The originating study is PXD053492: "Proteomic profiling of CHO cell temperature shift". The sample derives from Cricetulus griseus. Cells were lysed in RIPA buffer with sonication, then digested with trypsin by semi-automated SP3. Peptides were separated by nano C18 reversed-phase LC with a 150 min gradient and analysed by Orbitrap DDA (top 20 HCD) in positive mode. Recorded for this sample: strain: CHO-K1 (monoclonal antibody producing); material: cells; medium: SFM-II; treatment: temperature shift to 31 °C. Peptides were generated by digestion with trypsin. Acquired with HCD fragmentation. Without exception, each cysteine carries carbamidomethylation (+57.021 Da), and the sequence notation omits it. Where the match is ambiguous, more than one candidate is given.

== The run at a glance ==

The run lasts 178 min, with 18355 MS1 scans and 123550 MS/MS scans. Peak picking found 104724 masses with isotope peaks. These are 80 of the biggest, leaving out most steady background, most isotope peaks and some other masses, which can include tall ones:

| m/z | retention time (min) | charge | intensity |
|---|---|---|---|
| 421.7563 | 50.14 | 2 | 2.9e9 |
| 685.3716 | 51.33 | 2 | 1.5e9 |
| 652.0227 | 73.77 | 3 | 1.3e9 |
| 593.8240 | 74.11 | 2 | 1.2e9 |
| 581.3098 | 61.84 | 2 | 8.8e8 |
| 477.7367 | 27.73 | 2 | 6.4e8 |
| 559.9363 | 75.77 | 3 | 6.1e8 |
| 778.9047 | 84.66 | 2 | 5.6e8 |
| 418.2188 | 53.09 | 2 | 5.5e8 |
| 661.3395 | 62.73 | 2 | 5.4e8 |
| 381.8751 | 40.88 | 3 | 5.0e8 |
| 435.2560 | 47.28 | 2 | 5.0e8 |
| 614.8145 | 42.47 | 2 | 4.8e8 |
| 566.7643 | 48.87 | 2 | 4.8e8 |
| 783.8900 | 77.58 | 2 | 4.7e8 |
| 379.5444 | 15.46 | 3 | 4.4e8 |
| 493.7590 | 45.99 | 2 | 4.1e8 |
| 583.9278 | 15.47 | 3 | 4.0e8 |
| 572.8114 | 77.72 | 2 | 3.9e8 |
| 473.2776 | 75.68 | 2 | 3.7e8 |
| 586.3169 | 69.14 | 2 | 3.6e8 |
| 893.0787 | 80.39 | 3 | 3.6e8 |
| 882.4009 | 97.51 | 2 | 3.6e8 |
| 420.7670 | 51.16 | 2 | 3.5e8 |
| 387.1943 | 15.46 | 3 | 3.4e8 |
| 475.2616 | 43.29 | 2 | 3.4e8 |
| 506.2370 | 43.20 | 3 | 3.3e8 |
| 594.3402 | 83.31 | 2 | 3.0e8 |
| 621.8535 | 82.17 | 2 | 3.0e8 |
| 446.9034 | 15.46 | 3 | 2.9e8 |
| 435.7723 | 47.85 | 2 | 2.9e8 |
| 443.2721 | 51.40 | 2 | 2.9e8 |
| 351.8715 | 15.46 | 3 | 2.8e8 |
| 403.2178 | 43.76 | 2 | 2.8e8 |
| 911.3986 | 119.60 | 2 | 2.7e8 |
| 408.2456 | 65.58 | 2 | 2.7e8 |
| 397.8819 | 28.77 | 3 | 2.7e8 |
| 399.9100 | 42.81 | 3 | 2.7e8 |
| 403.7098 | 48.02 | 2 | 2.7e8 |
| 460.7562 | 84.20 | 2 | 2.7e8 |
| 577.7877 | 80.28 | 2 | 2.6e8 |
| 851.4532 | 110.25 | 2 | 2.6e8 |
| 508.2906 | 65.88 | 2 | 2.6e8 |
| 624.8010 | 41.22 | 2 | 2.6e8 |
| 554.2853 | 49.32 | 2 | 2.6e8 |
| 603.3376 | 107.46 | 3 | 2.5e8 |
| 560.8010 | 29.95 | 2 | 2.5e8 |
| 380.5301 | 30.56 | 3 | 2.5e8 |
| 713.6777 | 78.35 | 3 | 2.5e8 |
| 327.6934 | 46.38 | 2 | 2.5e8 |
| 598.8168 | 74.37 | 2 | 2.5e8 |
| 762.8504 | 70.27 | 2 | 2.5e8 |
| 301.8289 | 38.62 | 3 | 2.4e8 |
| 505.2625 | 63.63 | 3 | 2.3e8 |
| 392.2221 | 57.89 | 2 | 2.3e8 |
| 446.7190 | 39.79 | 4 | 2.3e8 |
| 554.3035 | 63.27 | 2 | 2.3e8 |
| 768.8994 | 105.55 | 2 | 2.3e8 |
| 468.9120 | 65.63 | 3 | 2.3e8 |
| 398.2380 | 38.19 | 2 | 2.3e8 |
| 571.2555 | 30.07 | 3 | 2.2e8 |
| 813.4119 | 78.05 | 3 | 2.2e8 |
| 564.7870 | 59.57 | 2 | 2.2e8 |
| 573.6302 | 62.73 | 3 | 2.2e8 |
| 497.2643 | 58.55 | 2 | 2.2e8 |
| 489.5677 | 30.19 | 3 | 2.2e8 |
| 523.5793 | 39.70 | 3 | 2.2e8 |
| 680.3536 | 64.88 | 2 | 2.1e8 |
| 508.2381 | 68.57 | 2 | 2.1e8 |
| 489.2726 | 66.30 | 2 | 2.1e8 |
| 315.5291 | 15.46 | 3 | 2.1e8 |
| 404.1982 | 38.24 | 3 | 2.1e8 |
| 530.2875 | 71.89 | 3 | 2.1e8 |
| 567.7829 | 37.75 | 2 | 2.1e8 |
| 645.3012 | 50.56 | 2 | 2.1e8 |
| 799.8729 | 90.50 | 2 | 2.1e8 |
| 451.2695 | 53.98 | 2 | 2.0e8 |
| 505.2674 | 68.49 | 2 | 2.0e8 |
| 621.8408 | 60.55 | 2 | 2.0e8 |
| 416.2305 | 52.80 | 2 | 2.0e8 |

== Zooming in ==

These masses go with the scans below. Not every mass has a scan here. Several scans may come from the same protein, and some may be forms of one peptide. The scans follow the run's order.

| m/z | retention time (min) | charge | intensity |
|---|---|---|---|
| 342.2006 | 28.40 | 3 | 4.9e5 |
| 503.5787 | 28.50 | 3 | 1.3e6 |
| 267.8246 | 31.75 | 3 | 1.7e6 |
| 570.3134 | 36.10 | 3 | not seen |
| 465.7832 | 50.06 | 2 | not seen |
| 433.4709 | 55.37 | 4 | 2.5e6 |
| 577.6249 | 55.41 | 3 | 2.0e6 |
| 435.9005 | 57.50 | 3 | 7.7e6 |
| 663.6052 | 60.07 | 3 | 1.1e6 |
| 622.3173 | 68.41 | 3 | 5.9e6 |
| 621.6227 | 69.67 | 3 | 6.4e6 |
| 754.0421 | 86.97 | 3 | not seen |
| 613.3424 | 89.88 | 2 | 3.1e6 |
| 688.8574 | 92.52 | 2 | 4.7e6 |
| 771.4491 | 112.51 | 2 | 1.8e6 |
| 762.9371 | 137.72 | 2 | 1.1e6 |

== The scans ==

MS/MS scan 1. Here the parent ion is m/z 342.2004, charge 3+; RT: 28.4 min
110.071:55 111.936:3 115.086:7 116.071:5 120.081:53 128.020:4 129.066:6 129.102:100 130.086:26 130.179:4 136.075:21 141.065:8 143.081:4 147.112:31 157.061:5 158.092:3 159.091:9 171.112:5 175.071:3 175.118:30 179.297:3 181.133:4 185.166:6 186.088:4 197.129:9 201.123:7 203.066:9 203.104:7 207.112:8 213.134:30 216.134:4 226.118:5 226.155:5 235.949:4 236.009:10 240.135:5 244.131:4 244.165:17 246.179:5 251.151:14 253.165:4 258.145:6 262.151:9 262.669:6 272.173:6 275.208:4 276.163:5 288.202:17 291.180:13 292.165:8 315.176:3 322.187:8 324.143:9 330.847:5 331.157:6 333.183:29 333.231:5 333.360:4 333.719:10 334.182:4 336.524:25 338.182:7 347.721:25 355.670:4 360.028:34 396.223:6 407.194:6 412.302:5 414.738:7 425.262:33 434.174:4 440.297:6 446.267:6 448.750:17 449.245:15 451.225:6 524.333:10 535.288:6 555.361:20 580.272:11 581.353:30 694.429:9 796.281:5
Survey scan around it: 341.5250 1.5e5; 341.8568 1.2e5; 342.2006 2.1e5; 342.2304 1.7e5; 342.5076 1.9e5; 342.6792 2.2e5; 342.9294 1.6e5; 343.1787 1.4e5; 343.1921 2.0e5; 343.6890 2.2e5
Assignment: KSDLGVHLR
Estimated confidence: very strong, 99%
Fragment assignments:
110.07,imm(H)
425.26,y3
213.13,y3^2+
581.35,y5
175.12,y1
347.72,y6^2+
336.52,precursor-NH3^3+
448.75,y8^2+
288.20,y2
291.18,y5^2+
524.33,y4
694.43,y6
396.22,y7-H2O^2+
262.67,y4^2+
331.16,b3
216.13,b2
158.09,y1-NH3

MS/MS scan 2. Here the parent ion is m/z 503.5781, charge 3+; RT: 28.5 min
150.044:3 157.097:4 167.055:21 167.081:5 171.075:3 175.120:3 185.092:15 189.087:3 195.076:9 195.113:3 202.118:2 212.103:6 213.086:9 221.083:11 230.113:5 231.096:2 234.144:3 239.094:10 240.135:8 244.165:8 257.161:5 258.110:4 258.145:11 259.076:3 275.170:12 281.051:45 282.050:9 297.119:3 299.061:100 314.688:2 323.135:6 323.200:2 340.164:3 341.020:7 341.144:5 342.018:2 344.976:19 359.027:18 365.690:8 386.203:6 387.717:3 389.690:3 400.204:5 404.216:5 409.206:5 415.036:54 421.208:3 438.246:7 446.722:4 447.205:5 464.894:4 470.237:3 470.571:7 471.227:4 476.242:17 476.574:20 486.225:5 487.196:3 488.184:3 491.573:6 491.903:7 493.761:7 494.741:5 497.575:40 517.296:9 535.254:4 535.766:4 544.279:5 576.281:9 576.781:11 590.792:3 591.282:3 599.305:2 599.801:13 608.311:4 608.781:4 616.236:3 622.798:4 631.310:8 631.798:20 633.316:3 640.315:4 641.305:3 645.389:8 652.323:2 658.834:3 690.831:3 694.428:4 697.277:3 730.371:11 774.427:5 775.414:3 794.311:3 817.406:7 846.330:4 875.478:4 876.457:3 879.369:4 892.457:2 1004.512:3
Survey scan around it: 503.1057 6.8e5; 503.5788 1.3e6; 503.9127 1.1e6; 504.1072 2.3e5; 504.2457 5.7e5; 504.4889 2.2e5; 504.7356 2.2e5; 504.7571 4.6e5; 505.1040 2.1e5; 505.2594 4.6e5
Assignment: QTQM[+15.9949]ETEKLEQK
Estimated confidence: very strong, 99%
Fragment assignments:
497.58,precursor-H2O^3+
631.80,y10-NH3^2+
275.17,y2
258.15,y2-NH3
576.78,y9^2+ isotope
576.28,y9^2+
517.30,y4
213.09,b2-NH3
645.39,y5
631.31,y10-H2O^2+
493.76,y8-H2O^2+
438.25,y7^2+
212.10,b2-H2O
386.20,y3-H2O
544.28,y9-CH4SO^2+
774.43,y6
230.11,b2
341.14,b3-NH3
257.16,y2-H2O
404.22,y3
846.33,b7-H2O
875.48,y7
640.32,y10^2+
608.78,b10-H2O^2+
608.31,y10-CH4SO^2+
488.18,b4-NH3
690.83,y11^2+
616.24,b5-H2O
487.20,b4-H2O
1004.51,y8
658.83,y11-CH4SO^2+
387.72,y6^2+
340.16,b3-H2O
202.12,a2
314.69,y5-NH3^2+
323.20,y5^2+

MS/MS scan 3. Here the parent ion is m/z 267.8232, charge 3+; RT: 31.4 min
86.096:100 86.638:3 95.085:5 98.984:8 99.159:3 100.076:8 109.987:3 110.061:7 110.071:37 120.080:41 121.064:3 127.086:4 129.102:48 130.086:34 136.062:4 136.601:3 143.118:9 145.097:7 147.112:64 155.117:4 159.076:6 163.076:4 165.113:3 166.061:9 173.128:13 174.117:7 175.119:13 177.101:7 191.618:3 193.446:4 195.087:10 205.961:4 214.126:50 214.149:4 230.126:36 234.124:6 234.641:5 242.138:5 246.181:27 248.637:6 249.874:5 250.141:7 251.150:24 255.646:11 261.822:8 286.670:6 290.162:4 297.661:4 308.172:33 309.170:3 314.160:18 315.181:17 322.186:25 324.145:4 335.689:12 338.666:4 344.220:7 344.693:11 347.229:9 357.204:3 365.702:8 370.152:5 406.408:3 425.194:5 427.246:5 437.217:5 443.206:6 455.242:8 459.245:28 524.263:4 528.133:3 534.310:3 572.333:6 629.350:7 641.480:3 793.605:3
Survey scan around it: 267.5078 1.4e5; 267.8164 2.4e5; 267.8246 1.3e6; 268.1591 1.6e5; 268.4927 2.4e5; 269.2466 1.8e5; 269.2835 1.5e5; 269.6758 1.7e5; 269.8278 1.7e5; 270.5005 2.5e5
Assignment: IHGFTVK
Estimated confidence: very strong, 99%
Fragment assignments:
86.10,imm(L/I)
147.11,y1
129.10,y1-H2O
120.08,imm(F)
110.07,imm(H)
130.09,y1-NH3
308.17,b3
246.18,y2
251.15,b2
335.69,y6-H2O^2+
344.69,y6^2+
195.09,int HG
347.23,y3
261.82,precursor-H2O^3+
455.24,b4
174.12,y3^2+
443.21,int HGFT
427.25,a4
290.16,b3-H2O
165.11,y3-H2O^2+

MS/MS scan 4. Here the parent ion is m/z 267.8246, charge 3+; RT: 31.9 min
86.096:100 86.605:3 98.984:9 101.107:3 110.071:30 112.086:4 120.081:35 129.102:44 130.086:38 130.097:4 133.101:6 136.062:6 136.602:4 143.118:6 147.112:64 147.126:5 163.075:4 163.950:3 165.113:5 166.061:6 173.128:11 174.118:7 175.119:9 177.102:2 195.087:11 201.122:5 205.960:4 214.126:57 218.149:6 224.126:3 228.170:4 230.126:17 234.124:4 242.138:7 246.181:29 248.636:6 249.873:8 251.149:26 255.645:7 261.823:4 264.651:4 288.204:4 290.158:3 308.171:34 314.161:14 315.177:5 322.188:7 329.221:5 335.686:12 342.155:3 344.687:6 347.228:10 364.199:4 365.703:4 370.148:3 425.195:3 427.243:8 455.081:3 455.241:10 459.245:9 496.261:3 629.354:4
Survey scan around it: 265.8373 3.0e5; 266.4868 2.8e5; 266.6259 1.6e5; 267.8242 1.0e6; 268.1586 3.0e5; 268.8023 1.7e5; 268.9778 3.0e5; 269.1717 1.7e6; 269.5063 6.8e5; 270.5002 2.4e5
The same precursor as scan 3. The peaks in common include that scan's b2, b3, b4, y1, y2, y3 and y3^2+.
Assignment: IHGFTVK
Estimated confidence: very strong, 99%
Fragment assignments:
86.10,imm(L/I)
147.11,y1
129.10,y1-H2O
130.09,y1-NH3
120.08,imm(F)
308.17,b3
110.07,imm(H)
246.18,y2
251.15,b2
335.69,y6-H2O^2+
173.13,int TV-CO
195.09,int HG
455.24,b4
347.23,y3
427.24,a4
174.12,y3^2+
165.11,y3-H2O^2+
329.22,y3-H2O
201.12,int TV
261.82,precursor-H2O^3+
228.17,y2-H2O
342.16,int HGF
290.16,b3-H2O
101.11,imm(K)

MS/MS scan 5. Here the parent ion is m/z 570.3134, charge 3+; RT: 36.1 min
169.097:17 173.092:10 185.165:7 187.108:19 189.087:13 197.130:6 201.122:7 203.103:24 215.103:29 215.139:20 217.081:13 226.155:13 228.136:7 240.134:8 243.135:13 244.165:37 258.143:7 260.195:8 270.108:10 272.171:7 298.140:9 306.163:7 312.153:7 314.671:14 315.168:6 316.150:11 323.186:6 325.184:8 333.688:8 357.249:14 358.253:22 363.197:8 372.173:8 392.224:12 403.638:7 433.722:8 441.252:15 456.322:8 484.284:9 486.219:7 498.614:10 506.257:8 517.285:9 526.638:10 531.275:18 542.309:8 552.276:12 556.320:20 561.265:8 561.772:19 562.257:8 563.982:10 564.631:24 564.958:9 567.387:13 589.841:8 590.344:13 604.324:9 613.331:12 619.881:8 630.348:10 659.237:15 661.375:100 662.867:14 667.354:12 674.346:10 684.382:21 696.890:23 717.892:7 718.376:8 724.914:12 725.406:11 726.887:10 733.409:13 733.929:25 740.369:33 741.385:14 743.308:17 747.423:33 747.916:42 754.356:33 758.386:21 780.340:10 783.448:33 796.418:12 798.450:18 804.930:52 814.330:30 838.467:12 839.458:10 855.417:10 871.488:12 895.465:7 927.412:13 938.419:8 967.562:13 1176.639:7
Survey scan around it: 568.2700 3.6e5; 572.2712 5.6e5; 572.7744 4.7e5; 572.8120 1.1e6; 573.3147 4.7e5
Assignment: VDTAPEKPREEPVLK with an M+1 precursor
Estimated confidence: very strong, 98%
Fragment assignments:
661.38,y11^2+
804.93,y14^2+
747.42,y13^2+
215.10,b2
696.89,y12^2+
187.11,a2
741.39,b7
967.56,y8
796.42,y14-NH3^2+
316.15,b3
563.98,precursor-H2O^3+
498.61,y13^3+
484.28,y8^2+
298.14,b3-H2O
456.32,y4
260.20,y2

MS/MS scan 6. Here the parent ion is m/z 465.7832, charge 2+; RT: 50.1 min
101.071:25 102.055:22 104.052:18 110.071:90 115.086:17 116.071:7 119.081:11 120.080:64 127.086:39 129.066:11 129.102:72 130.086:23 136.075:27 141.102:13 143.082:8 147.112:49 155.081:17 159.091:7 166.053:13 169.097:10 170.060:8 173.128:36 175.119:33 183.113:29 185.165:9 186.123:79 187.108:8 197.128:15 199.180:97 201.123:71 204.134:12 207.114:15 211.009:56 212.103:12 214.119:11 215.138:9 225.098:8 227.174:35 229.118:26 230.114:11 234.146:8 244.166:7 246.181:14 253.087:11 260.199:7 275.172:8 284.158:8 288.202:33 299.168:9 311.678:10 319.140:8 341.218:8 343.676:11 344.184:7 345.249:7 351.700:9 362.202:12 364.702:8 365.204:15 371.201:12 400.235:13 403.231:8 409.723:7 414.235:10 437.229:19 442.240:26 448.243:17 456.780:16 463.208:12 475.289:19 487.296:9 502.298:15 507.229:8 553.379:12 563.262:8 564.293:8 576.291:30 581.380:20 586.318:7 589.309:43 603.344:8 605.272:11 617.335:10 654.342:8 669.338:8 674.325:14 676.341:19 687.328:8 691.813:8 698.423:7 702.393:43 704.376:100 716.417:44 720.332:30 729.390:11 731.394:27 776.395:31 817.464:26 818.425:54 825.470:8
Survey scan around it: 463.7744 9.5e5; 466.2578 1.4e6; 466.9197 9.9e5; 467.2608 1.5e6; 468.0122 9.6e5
Assignment: LLTQLSAGK
Estimated confidence: very strong, 99%
Fragment assignments:
199.18,a2
186.12,y2-H2O
129.10,y1-H2O
147.11,y1
227.17,b2
101.07,imm(Q)
130.09,y1-NH3
475.29,y5
456.78,precursor-H2O^2+
400.24,y8-H2O^2+
362.20,y4
204.13,y2
187.11,y2-NH3
603.34,y6
275.17,y3
344.18,y7-NH3^2+
586.32,y6-NH3

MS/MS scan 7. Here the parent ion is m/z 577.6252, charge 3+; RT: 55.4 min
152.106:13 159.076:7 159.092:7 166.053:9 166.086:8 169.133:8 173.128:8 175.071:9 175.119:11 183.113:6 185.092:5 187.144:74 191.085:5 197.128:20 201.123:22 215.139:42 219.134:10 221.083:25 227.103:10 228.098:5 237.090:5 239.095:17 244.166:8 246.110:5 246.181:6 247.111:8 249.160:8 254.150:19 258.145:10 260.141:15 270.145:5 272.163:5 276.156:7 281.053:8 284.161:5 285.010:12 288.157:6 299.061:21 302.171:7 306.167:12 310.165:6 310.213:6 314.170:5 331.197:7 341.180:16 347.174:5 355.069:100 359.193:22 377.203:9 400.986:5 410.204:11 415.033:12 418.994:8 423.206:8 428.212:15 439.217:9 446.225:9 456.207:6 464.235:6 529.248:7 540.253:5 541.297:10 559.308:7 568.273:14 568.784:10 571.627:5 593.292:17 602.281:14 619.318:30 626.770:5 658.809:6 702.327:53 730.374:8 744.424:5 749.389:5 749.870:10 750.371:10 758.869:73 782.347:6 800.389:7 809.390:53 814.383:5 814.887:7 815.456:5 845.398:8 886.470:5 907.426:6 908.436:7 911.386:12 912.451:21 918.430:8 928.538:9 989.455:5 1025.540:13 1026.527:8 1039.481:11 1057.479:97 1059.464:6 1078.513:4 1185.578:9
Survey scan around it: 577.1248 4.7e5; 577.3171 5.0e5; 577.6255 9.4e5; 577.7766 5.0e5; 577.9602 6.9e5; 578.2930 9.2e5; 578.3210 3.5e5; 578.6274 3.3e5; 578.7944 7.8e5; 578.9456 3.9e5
Assignment: LTLSMKPDDKYYEK
Estimated confidence: very strong, 99%
Fragment assignments:
1057.48,y8
187.14,a2
758.87,y12^2+
702.33,y11^2+
809.39,y13^2+
215.14,b2
201.12,int LS
197.13,b2-H2O
593.29,y9^2+
341.18,int KPD
260.14,int MK
602.28,y4
1039.48,y8-H2O
750.37,y12-H2O^2+ isotope
258.15,y2-H2O
749.87,y12-H2O^2+
439.22,y3
1185.58,y9
730.37,y5
845.40,y6
173.13,int LS-CO
423.21,y6^2+
529.25,y8^2+
800.39,y13-H2O^2+
276.16,y2
302.17,int TLS
456.21,int KPDD
183.11,int LS-H2O
310.21,b3-H2O
658.81,y10^2+
886.47,b8
284.16,int TLS-H2O
571.63,precursor-H2O^3+
347.17,int SMK

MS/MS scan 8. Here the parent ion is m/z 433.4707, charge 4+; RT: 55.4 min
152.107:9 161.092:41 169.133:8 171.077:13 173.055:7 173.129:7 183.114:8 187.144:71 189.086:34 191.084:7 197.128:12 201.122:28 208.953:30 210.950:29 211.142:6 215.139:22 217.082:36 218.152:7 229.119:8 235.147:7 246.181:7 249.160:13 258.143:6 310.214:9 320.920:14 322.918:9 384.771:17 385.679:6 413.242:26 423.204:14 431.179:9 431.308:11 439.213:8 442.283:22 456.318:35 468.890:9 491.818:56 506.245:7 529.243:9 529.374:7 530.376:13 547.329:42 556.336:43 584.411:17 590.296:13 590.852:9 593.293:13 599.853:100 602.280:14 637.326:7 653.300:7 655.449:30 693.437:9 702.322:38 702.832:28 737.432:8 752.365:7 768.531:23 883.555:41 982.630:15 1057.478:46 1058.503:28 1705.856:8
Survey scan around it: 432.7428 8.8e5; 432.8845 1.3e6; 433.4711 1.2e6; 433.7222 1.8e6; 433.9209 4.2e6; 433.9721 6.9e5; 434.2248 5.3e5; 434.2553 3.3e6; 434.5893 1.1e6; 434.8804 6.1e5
The same neutral mass as scan 7, in a different charge state and at about the same time. Recurring here: scan 7's b2, y3, y4, y6^2+, y8, y8^2+, y9^2+ and y11^2+.
Assignment: LTLSMKPDDKYYEK
Estimated confidence: very strong, 99%
Fragment assignments:
187.14,a2
1057.48,y8
702.32,y11^2+
215.14,b2
423.20,y6^2+
602.28,y4
593.29,y9^2+
197.13,b2-H2O
529.24,y8^2+
310.21,b3-H2O
439.21,y3
506.25,y12^3+
258.14,y2-H2O
Likely co-fragmented peptide: TSEVDLAKPLVK (3+, m/z 433.92): b2 189.09, y2 246.18, y4 456.32, y5 584.41, y6 655.45, y7 768.53, y8 883.56, y9 982.63

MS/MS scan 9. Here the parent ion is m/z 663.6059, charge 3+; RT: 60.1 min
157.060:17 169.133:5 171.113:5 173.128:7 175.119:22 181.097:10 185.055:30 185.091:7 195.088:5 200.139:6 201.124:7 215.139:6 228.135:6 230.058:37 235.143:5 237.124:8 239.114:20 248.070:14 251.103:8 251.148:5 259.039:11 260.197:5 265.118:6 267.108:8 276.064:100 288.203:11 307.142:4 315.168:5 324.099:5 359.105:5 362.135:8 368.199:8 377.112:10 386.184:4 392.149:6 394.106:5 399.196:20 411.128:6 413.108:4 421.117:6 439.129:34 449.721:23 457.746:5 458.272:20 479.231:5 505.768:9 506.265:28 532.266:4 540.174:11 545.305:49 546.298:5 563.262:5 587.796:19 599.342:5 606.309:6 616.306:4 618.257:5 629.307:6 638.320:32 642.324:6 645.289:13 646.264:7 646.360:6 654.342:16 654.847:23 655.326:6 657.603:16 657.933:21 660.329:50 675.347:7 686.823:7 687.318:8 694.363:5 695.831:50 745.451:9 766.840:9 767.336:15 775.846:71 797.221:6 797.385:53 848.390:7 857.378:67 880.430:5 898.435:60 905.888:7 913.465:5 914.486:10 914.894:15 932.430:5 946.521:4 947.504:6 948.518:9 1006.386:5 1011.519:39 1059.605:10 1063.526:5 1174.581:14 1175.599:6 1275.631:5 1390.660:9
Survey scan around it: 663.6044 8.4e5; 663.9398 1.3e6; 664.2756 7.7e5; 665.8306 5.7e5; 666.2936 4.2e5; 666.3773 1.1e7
Assignment: CDYCDTYLTHDSPSVR
Estimated confidence: very strong, 99%
Fragment assignments:
276.06,b2
775.85,y13^2+
857.38,y14^2+
898.44,y8
797.39,y7
695.83,y12^2+
660.33,y6
545.31,y5
1011.52,y9
439.13,b3
638.32,y11^2+
506.27,y9^2+
449.72,y8^2+
175.12,y1
657.93,precursor-NH3^3+
239.11,int TH
399.20,y7^2+
458.27,y4
587.80,y10^2+
657.60,precursor-H2O^3+
914.89,y15^2+
767.34,y13-NH3^2+
248.07,a2
1174.58,y10
540.17,int YCDT
377.11,int CDT
766.84,y13-H2O^2+
1390.66,y12
237.12,int TY-CO
687.32,y12-NH3^2+
185.09,int SP
686.82,y12-H2O^2+
905.89,y15-H2O^2+
265.12,int TY
411.13,a3
215.14,int LT
797.22,b6-H2O
629.31,y11-H2O^2+
642.32,y6-H2O
421.12,b3-H2O
324.10,int YC
1275.63,y11
880.43,y8-H2O

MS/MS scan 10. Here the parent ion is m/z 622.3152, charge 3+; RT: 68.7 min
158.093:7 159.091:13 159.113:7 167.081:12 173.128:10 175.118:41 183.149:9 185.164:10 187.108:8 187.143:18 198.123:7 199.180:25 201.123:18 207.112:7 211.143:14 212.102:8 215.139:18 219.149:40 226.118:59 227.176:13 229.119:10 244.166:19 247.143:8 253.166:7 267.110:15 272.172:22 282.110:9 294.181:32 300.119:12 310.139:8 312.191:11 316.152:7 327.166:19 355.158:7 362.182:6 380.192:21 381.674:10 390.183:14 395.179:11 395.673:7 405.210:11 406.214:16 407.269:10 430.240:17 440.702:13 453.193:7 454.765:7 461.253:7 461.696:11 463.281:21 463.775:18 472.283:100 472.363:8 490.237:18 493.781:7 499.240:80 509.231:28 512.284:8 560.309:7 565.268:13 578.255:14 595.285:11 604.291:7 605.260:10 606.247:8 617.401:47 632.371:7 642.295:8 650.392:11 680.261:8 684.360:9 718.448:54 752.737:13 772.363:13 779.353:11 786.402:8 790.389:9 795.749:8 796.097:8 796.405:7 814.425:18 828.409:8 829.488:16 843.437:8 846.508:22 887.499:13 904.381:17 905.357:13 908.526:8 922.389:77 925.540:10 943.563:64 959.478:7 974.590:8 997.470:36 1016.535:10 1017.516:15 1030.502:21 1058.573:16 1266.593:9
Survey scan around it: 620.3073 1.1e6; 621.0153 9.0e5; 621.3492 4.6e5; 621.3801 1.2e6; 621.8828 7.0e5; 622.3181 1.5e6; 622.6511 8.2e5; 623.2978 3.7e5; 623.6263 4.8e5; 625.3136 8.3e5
Assignment: LEHENPSDPQTPLIFK
Estimated confidence: very strong, 99%
Fragment assignments:
472.28,y8^2+
922.39,b8
943.56,y8
718.45,y6
617.40,y5
294.18,y2
509.23,b4
846.51,y7
380.19,b3
463.28,y8-H2O^2+
327.17,int PQT
215.14,a2
463.78,y8-NH3^2+
904.38,b8-H2O
829.49,y7-NH3
905.36,b8-NH3
300.12,int PSD
461.70,b8^2+
312.19,int TPL
395.18,b7-H2O^2+
407.27,y3
282.11,int PSD-H2O
606.25,b5-NH3
395.67,b7-NH3^2+
362.18,b3-H2O

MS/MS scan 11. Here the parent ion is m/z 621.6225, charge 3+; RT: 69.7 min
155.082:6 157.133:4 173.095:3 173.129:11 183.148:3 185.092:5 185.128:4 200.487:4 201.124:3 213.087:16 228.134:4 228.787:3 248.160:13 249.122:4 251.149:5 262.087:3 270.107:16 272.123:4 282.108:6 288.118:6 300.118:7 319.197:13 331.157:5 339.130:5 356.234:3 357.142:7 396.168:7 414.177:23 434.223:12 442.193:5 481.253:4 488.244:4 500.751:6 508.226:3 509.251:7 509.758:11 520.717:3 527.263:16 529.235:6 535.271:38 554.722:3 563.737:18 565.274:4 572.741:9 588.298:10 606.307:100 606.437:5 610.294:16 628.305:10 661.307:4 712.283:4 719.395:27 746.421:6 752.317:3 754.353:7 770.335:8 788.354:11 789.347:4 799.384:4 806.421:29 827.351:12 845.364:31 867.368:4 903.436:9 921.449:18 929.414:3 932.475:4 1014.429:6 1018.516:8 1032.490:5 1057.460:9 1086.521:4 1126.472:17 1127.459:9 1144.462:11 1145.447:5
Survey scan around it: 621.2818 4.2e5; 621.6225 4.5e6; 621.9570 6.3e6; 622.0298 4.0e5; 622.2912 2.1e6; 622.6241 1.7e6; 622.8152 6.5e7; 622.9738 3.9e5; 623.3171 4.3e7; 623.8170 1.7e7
Assignment: EFHITCGPDSLATDATK
Estimated confidence: very strong, 99%
Fragment assignments:
606.31,y6
535.27,y5
845.36,b7
806.42,y8
719.40,y7
414.18,b3
563.74,b10-H2O^2+
921.45,y9
1126.47,b10-H2O
213.09,int PD
270.11,int GPD
610.29,b5-H2O
527.26,b4
248.16,y2
319.20,y3
434.22,y4
827.35,b7-H2O
1144.46,b10
788.35,b6
509.76,y10^2+
173.13,int SL-CO
588.30,y6-H2O
628.31,b5
572.74,b10^2+
1057.46,b9
903.44,y9-H2O
770.34,b6-H2O
1018.52,y10
396.17,b3-H2O
509.25,b4-H2O
300.12,int PDS
357.14,int GPDS
155.08,int GP
500.75,y10-H2O^2+
282.11,int PDS-H2O
288.12,int ATD
185.09,int PD-CO
251.15,int HI
157.13,int LA-CO
185.13,int LA
249.12,a2
262.09,int TC
201.12,int SL

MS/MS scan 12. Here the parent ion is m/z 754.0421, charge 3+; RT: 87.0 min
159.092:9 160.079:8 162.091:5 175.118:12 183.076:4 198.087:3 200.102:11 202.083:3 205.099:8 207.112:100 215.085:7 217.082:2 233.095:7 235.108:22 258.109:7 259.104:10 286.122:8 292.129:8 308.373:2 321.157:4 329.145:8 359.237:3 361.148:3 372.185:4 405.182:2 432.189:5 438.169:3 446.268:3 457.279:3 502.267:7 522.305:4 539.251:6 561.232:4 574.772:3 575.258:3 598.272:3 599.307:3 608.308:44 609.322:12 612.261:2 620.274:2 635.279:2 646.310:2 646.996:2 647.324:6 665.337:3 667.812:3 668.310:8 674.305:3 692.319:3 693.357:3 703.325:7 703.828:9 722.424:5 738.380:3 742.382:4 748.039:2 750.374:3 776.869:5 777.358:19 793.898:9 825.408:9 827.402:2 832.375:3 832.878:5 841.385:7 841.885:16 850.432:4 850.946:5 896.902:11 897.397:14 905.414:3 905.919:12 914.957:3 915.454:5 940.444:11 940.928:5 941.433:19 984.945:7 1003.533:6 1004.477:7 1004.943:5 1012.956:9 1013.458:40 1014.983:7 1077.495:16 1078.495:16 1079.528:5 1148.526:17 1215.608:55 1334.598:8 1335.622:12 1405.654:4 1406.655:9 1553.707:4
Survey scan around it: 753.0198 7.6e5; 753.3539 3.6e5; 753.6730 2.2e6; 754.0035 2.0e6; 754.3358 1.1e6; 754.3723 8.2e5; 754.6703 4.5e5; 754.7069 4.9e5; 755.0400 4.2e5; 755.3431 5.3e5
Assignment: MTAQELSNGIPDSGHLYASLR
Estimated confidence: strong, 90%
Fragment assignments:
1215.61,y11
608.31,y11^2+
175.12,y1
259.10,int SNG
793.90,y15^2+
205.10,a2
329.15,int AQE
286.12,b3-H2O
502.27,y9^2+
233.10,b2
215.09,b2-H2O
1003.53,y9
432.19,b4
915.45,y17^2+ isotope
722.42,y6
850.43,y16^2+
372.19,int LSNG
561.23,b5
693.36,y13^2+
599.31,y11-H2O^2+
446.27,y4
674.31,b6
914.96,y17^2+
750.37,y14^2+
748.04,precursor-H2O^3+
Likely co-fragmented peptide: SFGSAQEFAWAHDSSEYAIR (3+, m/z 753.67): b2 235.11, b3 292.13, y3 359.24, y4 522.31, y6 738.38, y7 825.41, y9 1077.50, y10 1148.53, y11 1334.60

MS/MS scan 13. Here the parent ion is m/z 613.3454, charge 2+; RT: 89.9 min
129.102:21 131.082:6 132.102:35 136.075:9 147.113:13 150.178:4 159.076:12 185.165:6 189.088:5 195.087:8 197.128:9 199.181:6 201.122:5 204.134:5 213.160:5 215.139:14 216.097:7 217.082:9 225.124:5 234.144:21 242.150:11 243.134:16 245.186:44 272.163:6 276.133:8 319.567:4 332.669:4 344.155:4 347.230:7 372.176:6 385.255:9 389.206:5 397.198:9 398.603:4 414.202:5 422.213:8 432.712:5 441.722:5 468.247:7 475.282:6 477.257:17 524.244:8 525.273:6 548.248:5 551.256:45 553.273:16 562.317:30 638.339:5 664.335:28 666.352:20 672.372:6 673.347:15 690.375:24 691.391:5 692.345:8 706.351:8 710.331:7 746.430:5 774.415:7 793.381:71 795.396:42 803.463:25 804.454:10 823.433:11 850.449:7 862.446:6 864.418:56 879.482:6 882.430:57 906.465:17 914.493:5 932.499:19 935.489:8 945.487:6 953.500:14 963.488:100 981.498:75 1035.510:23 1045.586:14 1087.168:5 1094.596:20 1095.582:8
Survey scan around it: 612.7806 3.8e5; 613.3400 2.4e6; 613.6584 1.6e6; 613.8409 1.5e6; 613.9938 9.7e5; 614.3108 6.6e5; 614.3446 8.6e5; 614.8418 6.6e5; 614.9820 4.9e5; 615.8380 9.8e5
Assignment: no peptide assigned

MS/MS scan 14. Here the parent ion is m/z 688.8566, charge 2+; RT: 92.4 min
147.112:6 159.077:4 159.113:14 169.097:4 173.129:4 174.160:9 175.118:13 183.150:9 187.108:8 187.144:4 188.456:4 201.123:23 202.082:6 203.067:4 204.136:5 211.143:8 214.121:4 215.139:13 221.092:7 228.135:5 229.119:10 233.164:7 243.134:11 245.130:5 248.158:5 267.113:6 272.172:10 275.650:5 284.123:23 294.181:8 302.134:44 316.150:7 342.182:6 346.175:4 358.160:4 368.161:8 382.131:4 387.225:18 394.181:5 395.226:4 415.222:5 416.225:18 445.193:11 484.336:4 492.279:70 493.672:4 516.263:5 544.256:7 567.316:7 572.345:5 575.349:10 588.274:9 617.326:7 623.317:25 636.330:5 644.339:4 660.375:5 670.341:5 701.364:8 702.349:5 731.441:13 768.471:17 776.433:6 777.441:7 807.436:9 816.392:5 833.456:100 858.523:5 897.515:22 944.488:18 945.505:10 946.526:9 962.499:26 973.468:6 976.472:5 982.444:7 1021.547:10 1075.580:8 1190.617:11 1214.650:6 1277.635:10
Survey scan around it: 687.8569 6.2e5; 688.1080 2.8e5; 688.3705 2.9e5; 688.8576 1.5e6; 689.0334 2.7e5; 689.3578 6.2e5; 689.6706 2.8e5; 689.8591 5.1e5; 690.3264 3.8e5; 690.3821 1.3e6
Assignment: VSDIEPIMPFTK
Estimated confidence: very strong, 99%
Fragment assignments:
833.46,y7
492.28,y4
302.13,b3
962.50,y8
623.32,y5
284.12,b3-H2O
201.12,int DI-CO
387.23,a4
944.49,y8-H2O
159.11,a2
215.14,int IE-CO
243.13,int IE
445.19,int SDIE
1190.62,y10
1277.64,y11
229.12,int DI
183.15,int PI-CO
1075.58,y9
211.14,int PI
187.11,b2
544.26,b5
316.15,int SDI
342.18,int PIM
147.11,y1
415.22,b4
516.26,a5
248.16,y2
245.13,int IM
203.07,int SD
358.16,int DIE
395.23,y3
346.18,int PFT
169.10,b2-H2O

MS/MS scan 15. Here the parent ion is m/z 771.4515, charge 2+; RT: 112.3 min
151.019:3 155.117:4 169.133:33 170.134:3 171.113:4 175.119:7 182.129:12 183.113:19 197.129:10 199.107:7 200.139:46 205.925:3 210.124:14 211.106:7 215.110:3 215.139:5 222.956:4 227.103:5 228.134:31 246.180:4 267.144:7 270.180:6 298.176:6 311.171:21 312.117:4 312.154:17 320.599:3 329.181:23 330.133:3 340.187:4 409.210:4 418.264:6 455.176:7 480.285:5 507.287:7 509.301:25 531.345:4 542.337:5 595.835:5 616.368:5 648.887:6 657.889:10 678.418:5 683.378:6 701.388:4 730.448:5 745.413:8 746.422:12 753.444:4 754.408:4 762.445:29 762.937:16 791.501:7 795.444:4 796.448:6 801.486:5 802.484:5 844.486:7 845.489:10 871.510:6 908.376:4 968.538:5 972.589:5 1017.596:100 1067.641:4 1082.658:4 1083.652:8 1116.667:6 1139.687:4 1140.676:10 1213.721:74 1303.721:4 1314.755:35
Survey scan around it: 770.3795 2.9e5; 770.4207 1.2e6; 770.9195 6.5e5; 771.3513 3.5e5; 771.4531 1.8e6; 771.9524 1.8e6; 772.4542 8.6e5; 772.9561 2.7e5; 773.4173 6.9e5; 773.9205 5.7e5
Assignment: QVTPVPELFLTAVK
Estimated confidence: very strong, 99%
Fragment assignments:
1017.60,y9
1213.72,y11
200.14,a2
1314.76,y12
169.13,int PV-CO
228.13,b2
762.45,precursor-H2O^2+
509.30,y9^2+
329.18,b3
311.17,b3-H2O
312.15,b3-NH3
762.94,precursor-NH3^2+
210.12,b2-H2O
657.89,y12^2+
197.13,int PV
199.11,int TP
211.11,b2-NH3
507.29,b5-H2O
791.50,y7
1116.67,y10
298.18,int VTP
683.38,int PVPELF
648.89,y12-H2O^2+
418.26,y4
678.42,y6
215.14,int LT
227.10,int PE
246.18,y2
531.35,y5
409.21,b4-NH3
701.39,int PELFLT
340.19,int PEL
171.11,int AV
170.13,int PV-CO isotope

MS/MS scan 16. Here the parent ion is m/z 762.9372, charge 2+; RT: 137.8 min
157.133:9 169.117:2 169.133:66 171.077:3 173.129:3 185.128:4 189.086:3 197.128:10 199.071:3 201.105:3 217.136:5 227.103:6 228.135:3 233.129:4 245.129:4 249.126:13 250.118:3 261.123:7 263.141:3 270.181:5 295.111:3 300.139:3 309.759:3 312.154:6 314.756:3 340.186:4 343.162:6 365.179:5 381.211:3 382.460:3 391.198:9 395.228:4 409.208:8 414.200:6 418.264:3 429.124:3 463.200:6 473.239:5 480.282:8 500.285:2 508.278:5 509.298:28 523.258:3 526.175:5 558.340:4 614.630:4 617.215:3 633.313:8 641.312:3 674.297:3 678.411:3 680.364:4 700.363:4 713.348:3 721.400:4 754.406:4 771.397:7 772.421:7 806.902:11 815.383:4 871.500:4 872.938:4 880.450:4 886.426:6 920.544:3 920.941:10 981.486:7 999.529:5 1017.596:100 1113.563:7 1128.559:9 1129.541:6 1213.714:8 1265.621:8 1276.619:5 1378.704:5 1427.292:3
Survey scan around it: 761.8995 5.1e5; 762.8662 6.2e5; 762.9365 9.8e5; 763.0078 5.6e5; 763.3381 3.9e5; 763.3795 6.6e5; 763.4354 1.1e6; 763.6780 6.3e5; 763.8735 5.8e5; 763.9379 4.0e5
Against scan 15, the neutral mass is about 17.03 Da lighter. Shared peaks include that scan's y4, y6, y9, y9^2+ and y11. Shifted by that mass: scan 15's b3 to 312.15.
Assignment: [-17.0265]-QVTPVPELFLTAVK
Estimated confidence: strong, 90%
Fragment assignments:
1017.60,y9
509.30,y9^2+
391.20,b4-H2O
1213.71,y11
409.21,b4
480.28,a5
312.15,b3
508.28,b5
340.19,int PEL
678.41,y6
920.54,y8
381.21,a4
418.26,y4
Likely co-fragmented peptide: ESDDPMAYIHFTAEGEVTFK (3+, m/z 763.01): y3 395.23, y6 680.36, y9 981.49, y10 1128.56, y12 1378.70

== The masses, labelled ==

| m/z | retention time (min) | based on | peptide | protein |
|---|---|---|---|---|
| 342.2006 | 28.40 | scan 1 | KSDLGVHLR | Ctcf |
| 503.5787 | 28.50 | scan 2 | QTQM[+15.9949]ETEKLEQK | Pitrm1 |
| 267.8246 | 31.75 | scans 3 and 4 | IHGFTVK | Pitrm1 |
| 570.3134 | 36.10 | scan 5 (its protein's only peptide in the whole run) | VDTAPEKPREEPVLK with an M+1 precursor | Nsd3 (rests on one peptide) |
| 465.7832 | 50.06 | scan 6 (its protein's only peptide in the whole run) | LLTQLSAGK | Trappc6b (rests on one peptide) |
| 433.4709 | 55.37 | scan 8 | LTLSMKPDDKYYEK | Pitrm1 |
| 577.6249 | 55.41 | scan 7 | LTLSMKPDDKYYEK | Pitrm1 |
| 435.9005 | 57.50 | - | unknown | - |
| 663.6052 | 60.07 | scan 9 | CDYCDTYLTHDSPSVR | Snrpc |
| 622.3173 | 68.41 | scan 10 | LEHENPSDPQTPLIFK | Pitrm1 |
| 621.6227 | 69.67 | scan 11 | EFHITCGPDSLATDATK | Pitrm1 |
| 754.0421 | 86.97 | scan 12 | MTAQELSNGIPDSGHLYASLR | Pitrm1 |
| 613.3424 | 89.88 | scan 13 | unknown | - |
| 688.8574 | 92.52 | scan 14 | VSDIEPIMPFTK | Pitrm1 |
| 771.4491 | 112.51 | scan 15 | QVTPVPELFLTAVK | Pitrm1 |
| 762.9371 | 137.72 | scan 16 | [-17.0265]-QVTPVPELFLTAVK | Pitrm1 |

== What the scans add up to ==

- Scans 2, 3, 4, 7, 8, 10, 11, 12, 14, 15 and 16: 8 peptides of Presequence protease, mitochondrial (Pitrm1, G3GR85). These scans cover residues 46-66, 184-199, 308-324, 500-525, 562-573 and 705-725 of its 1036 residues.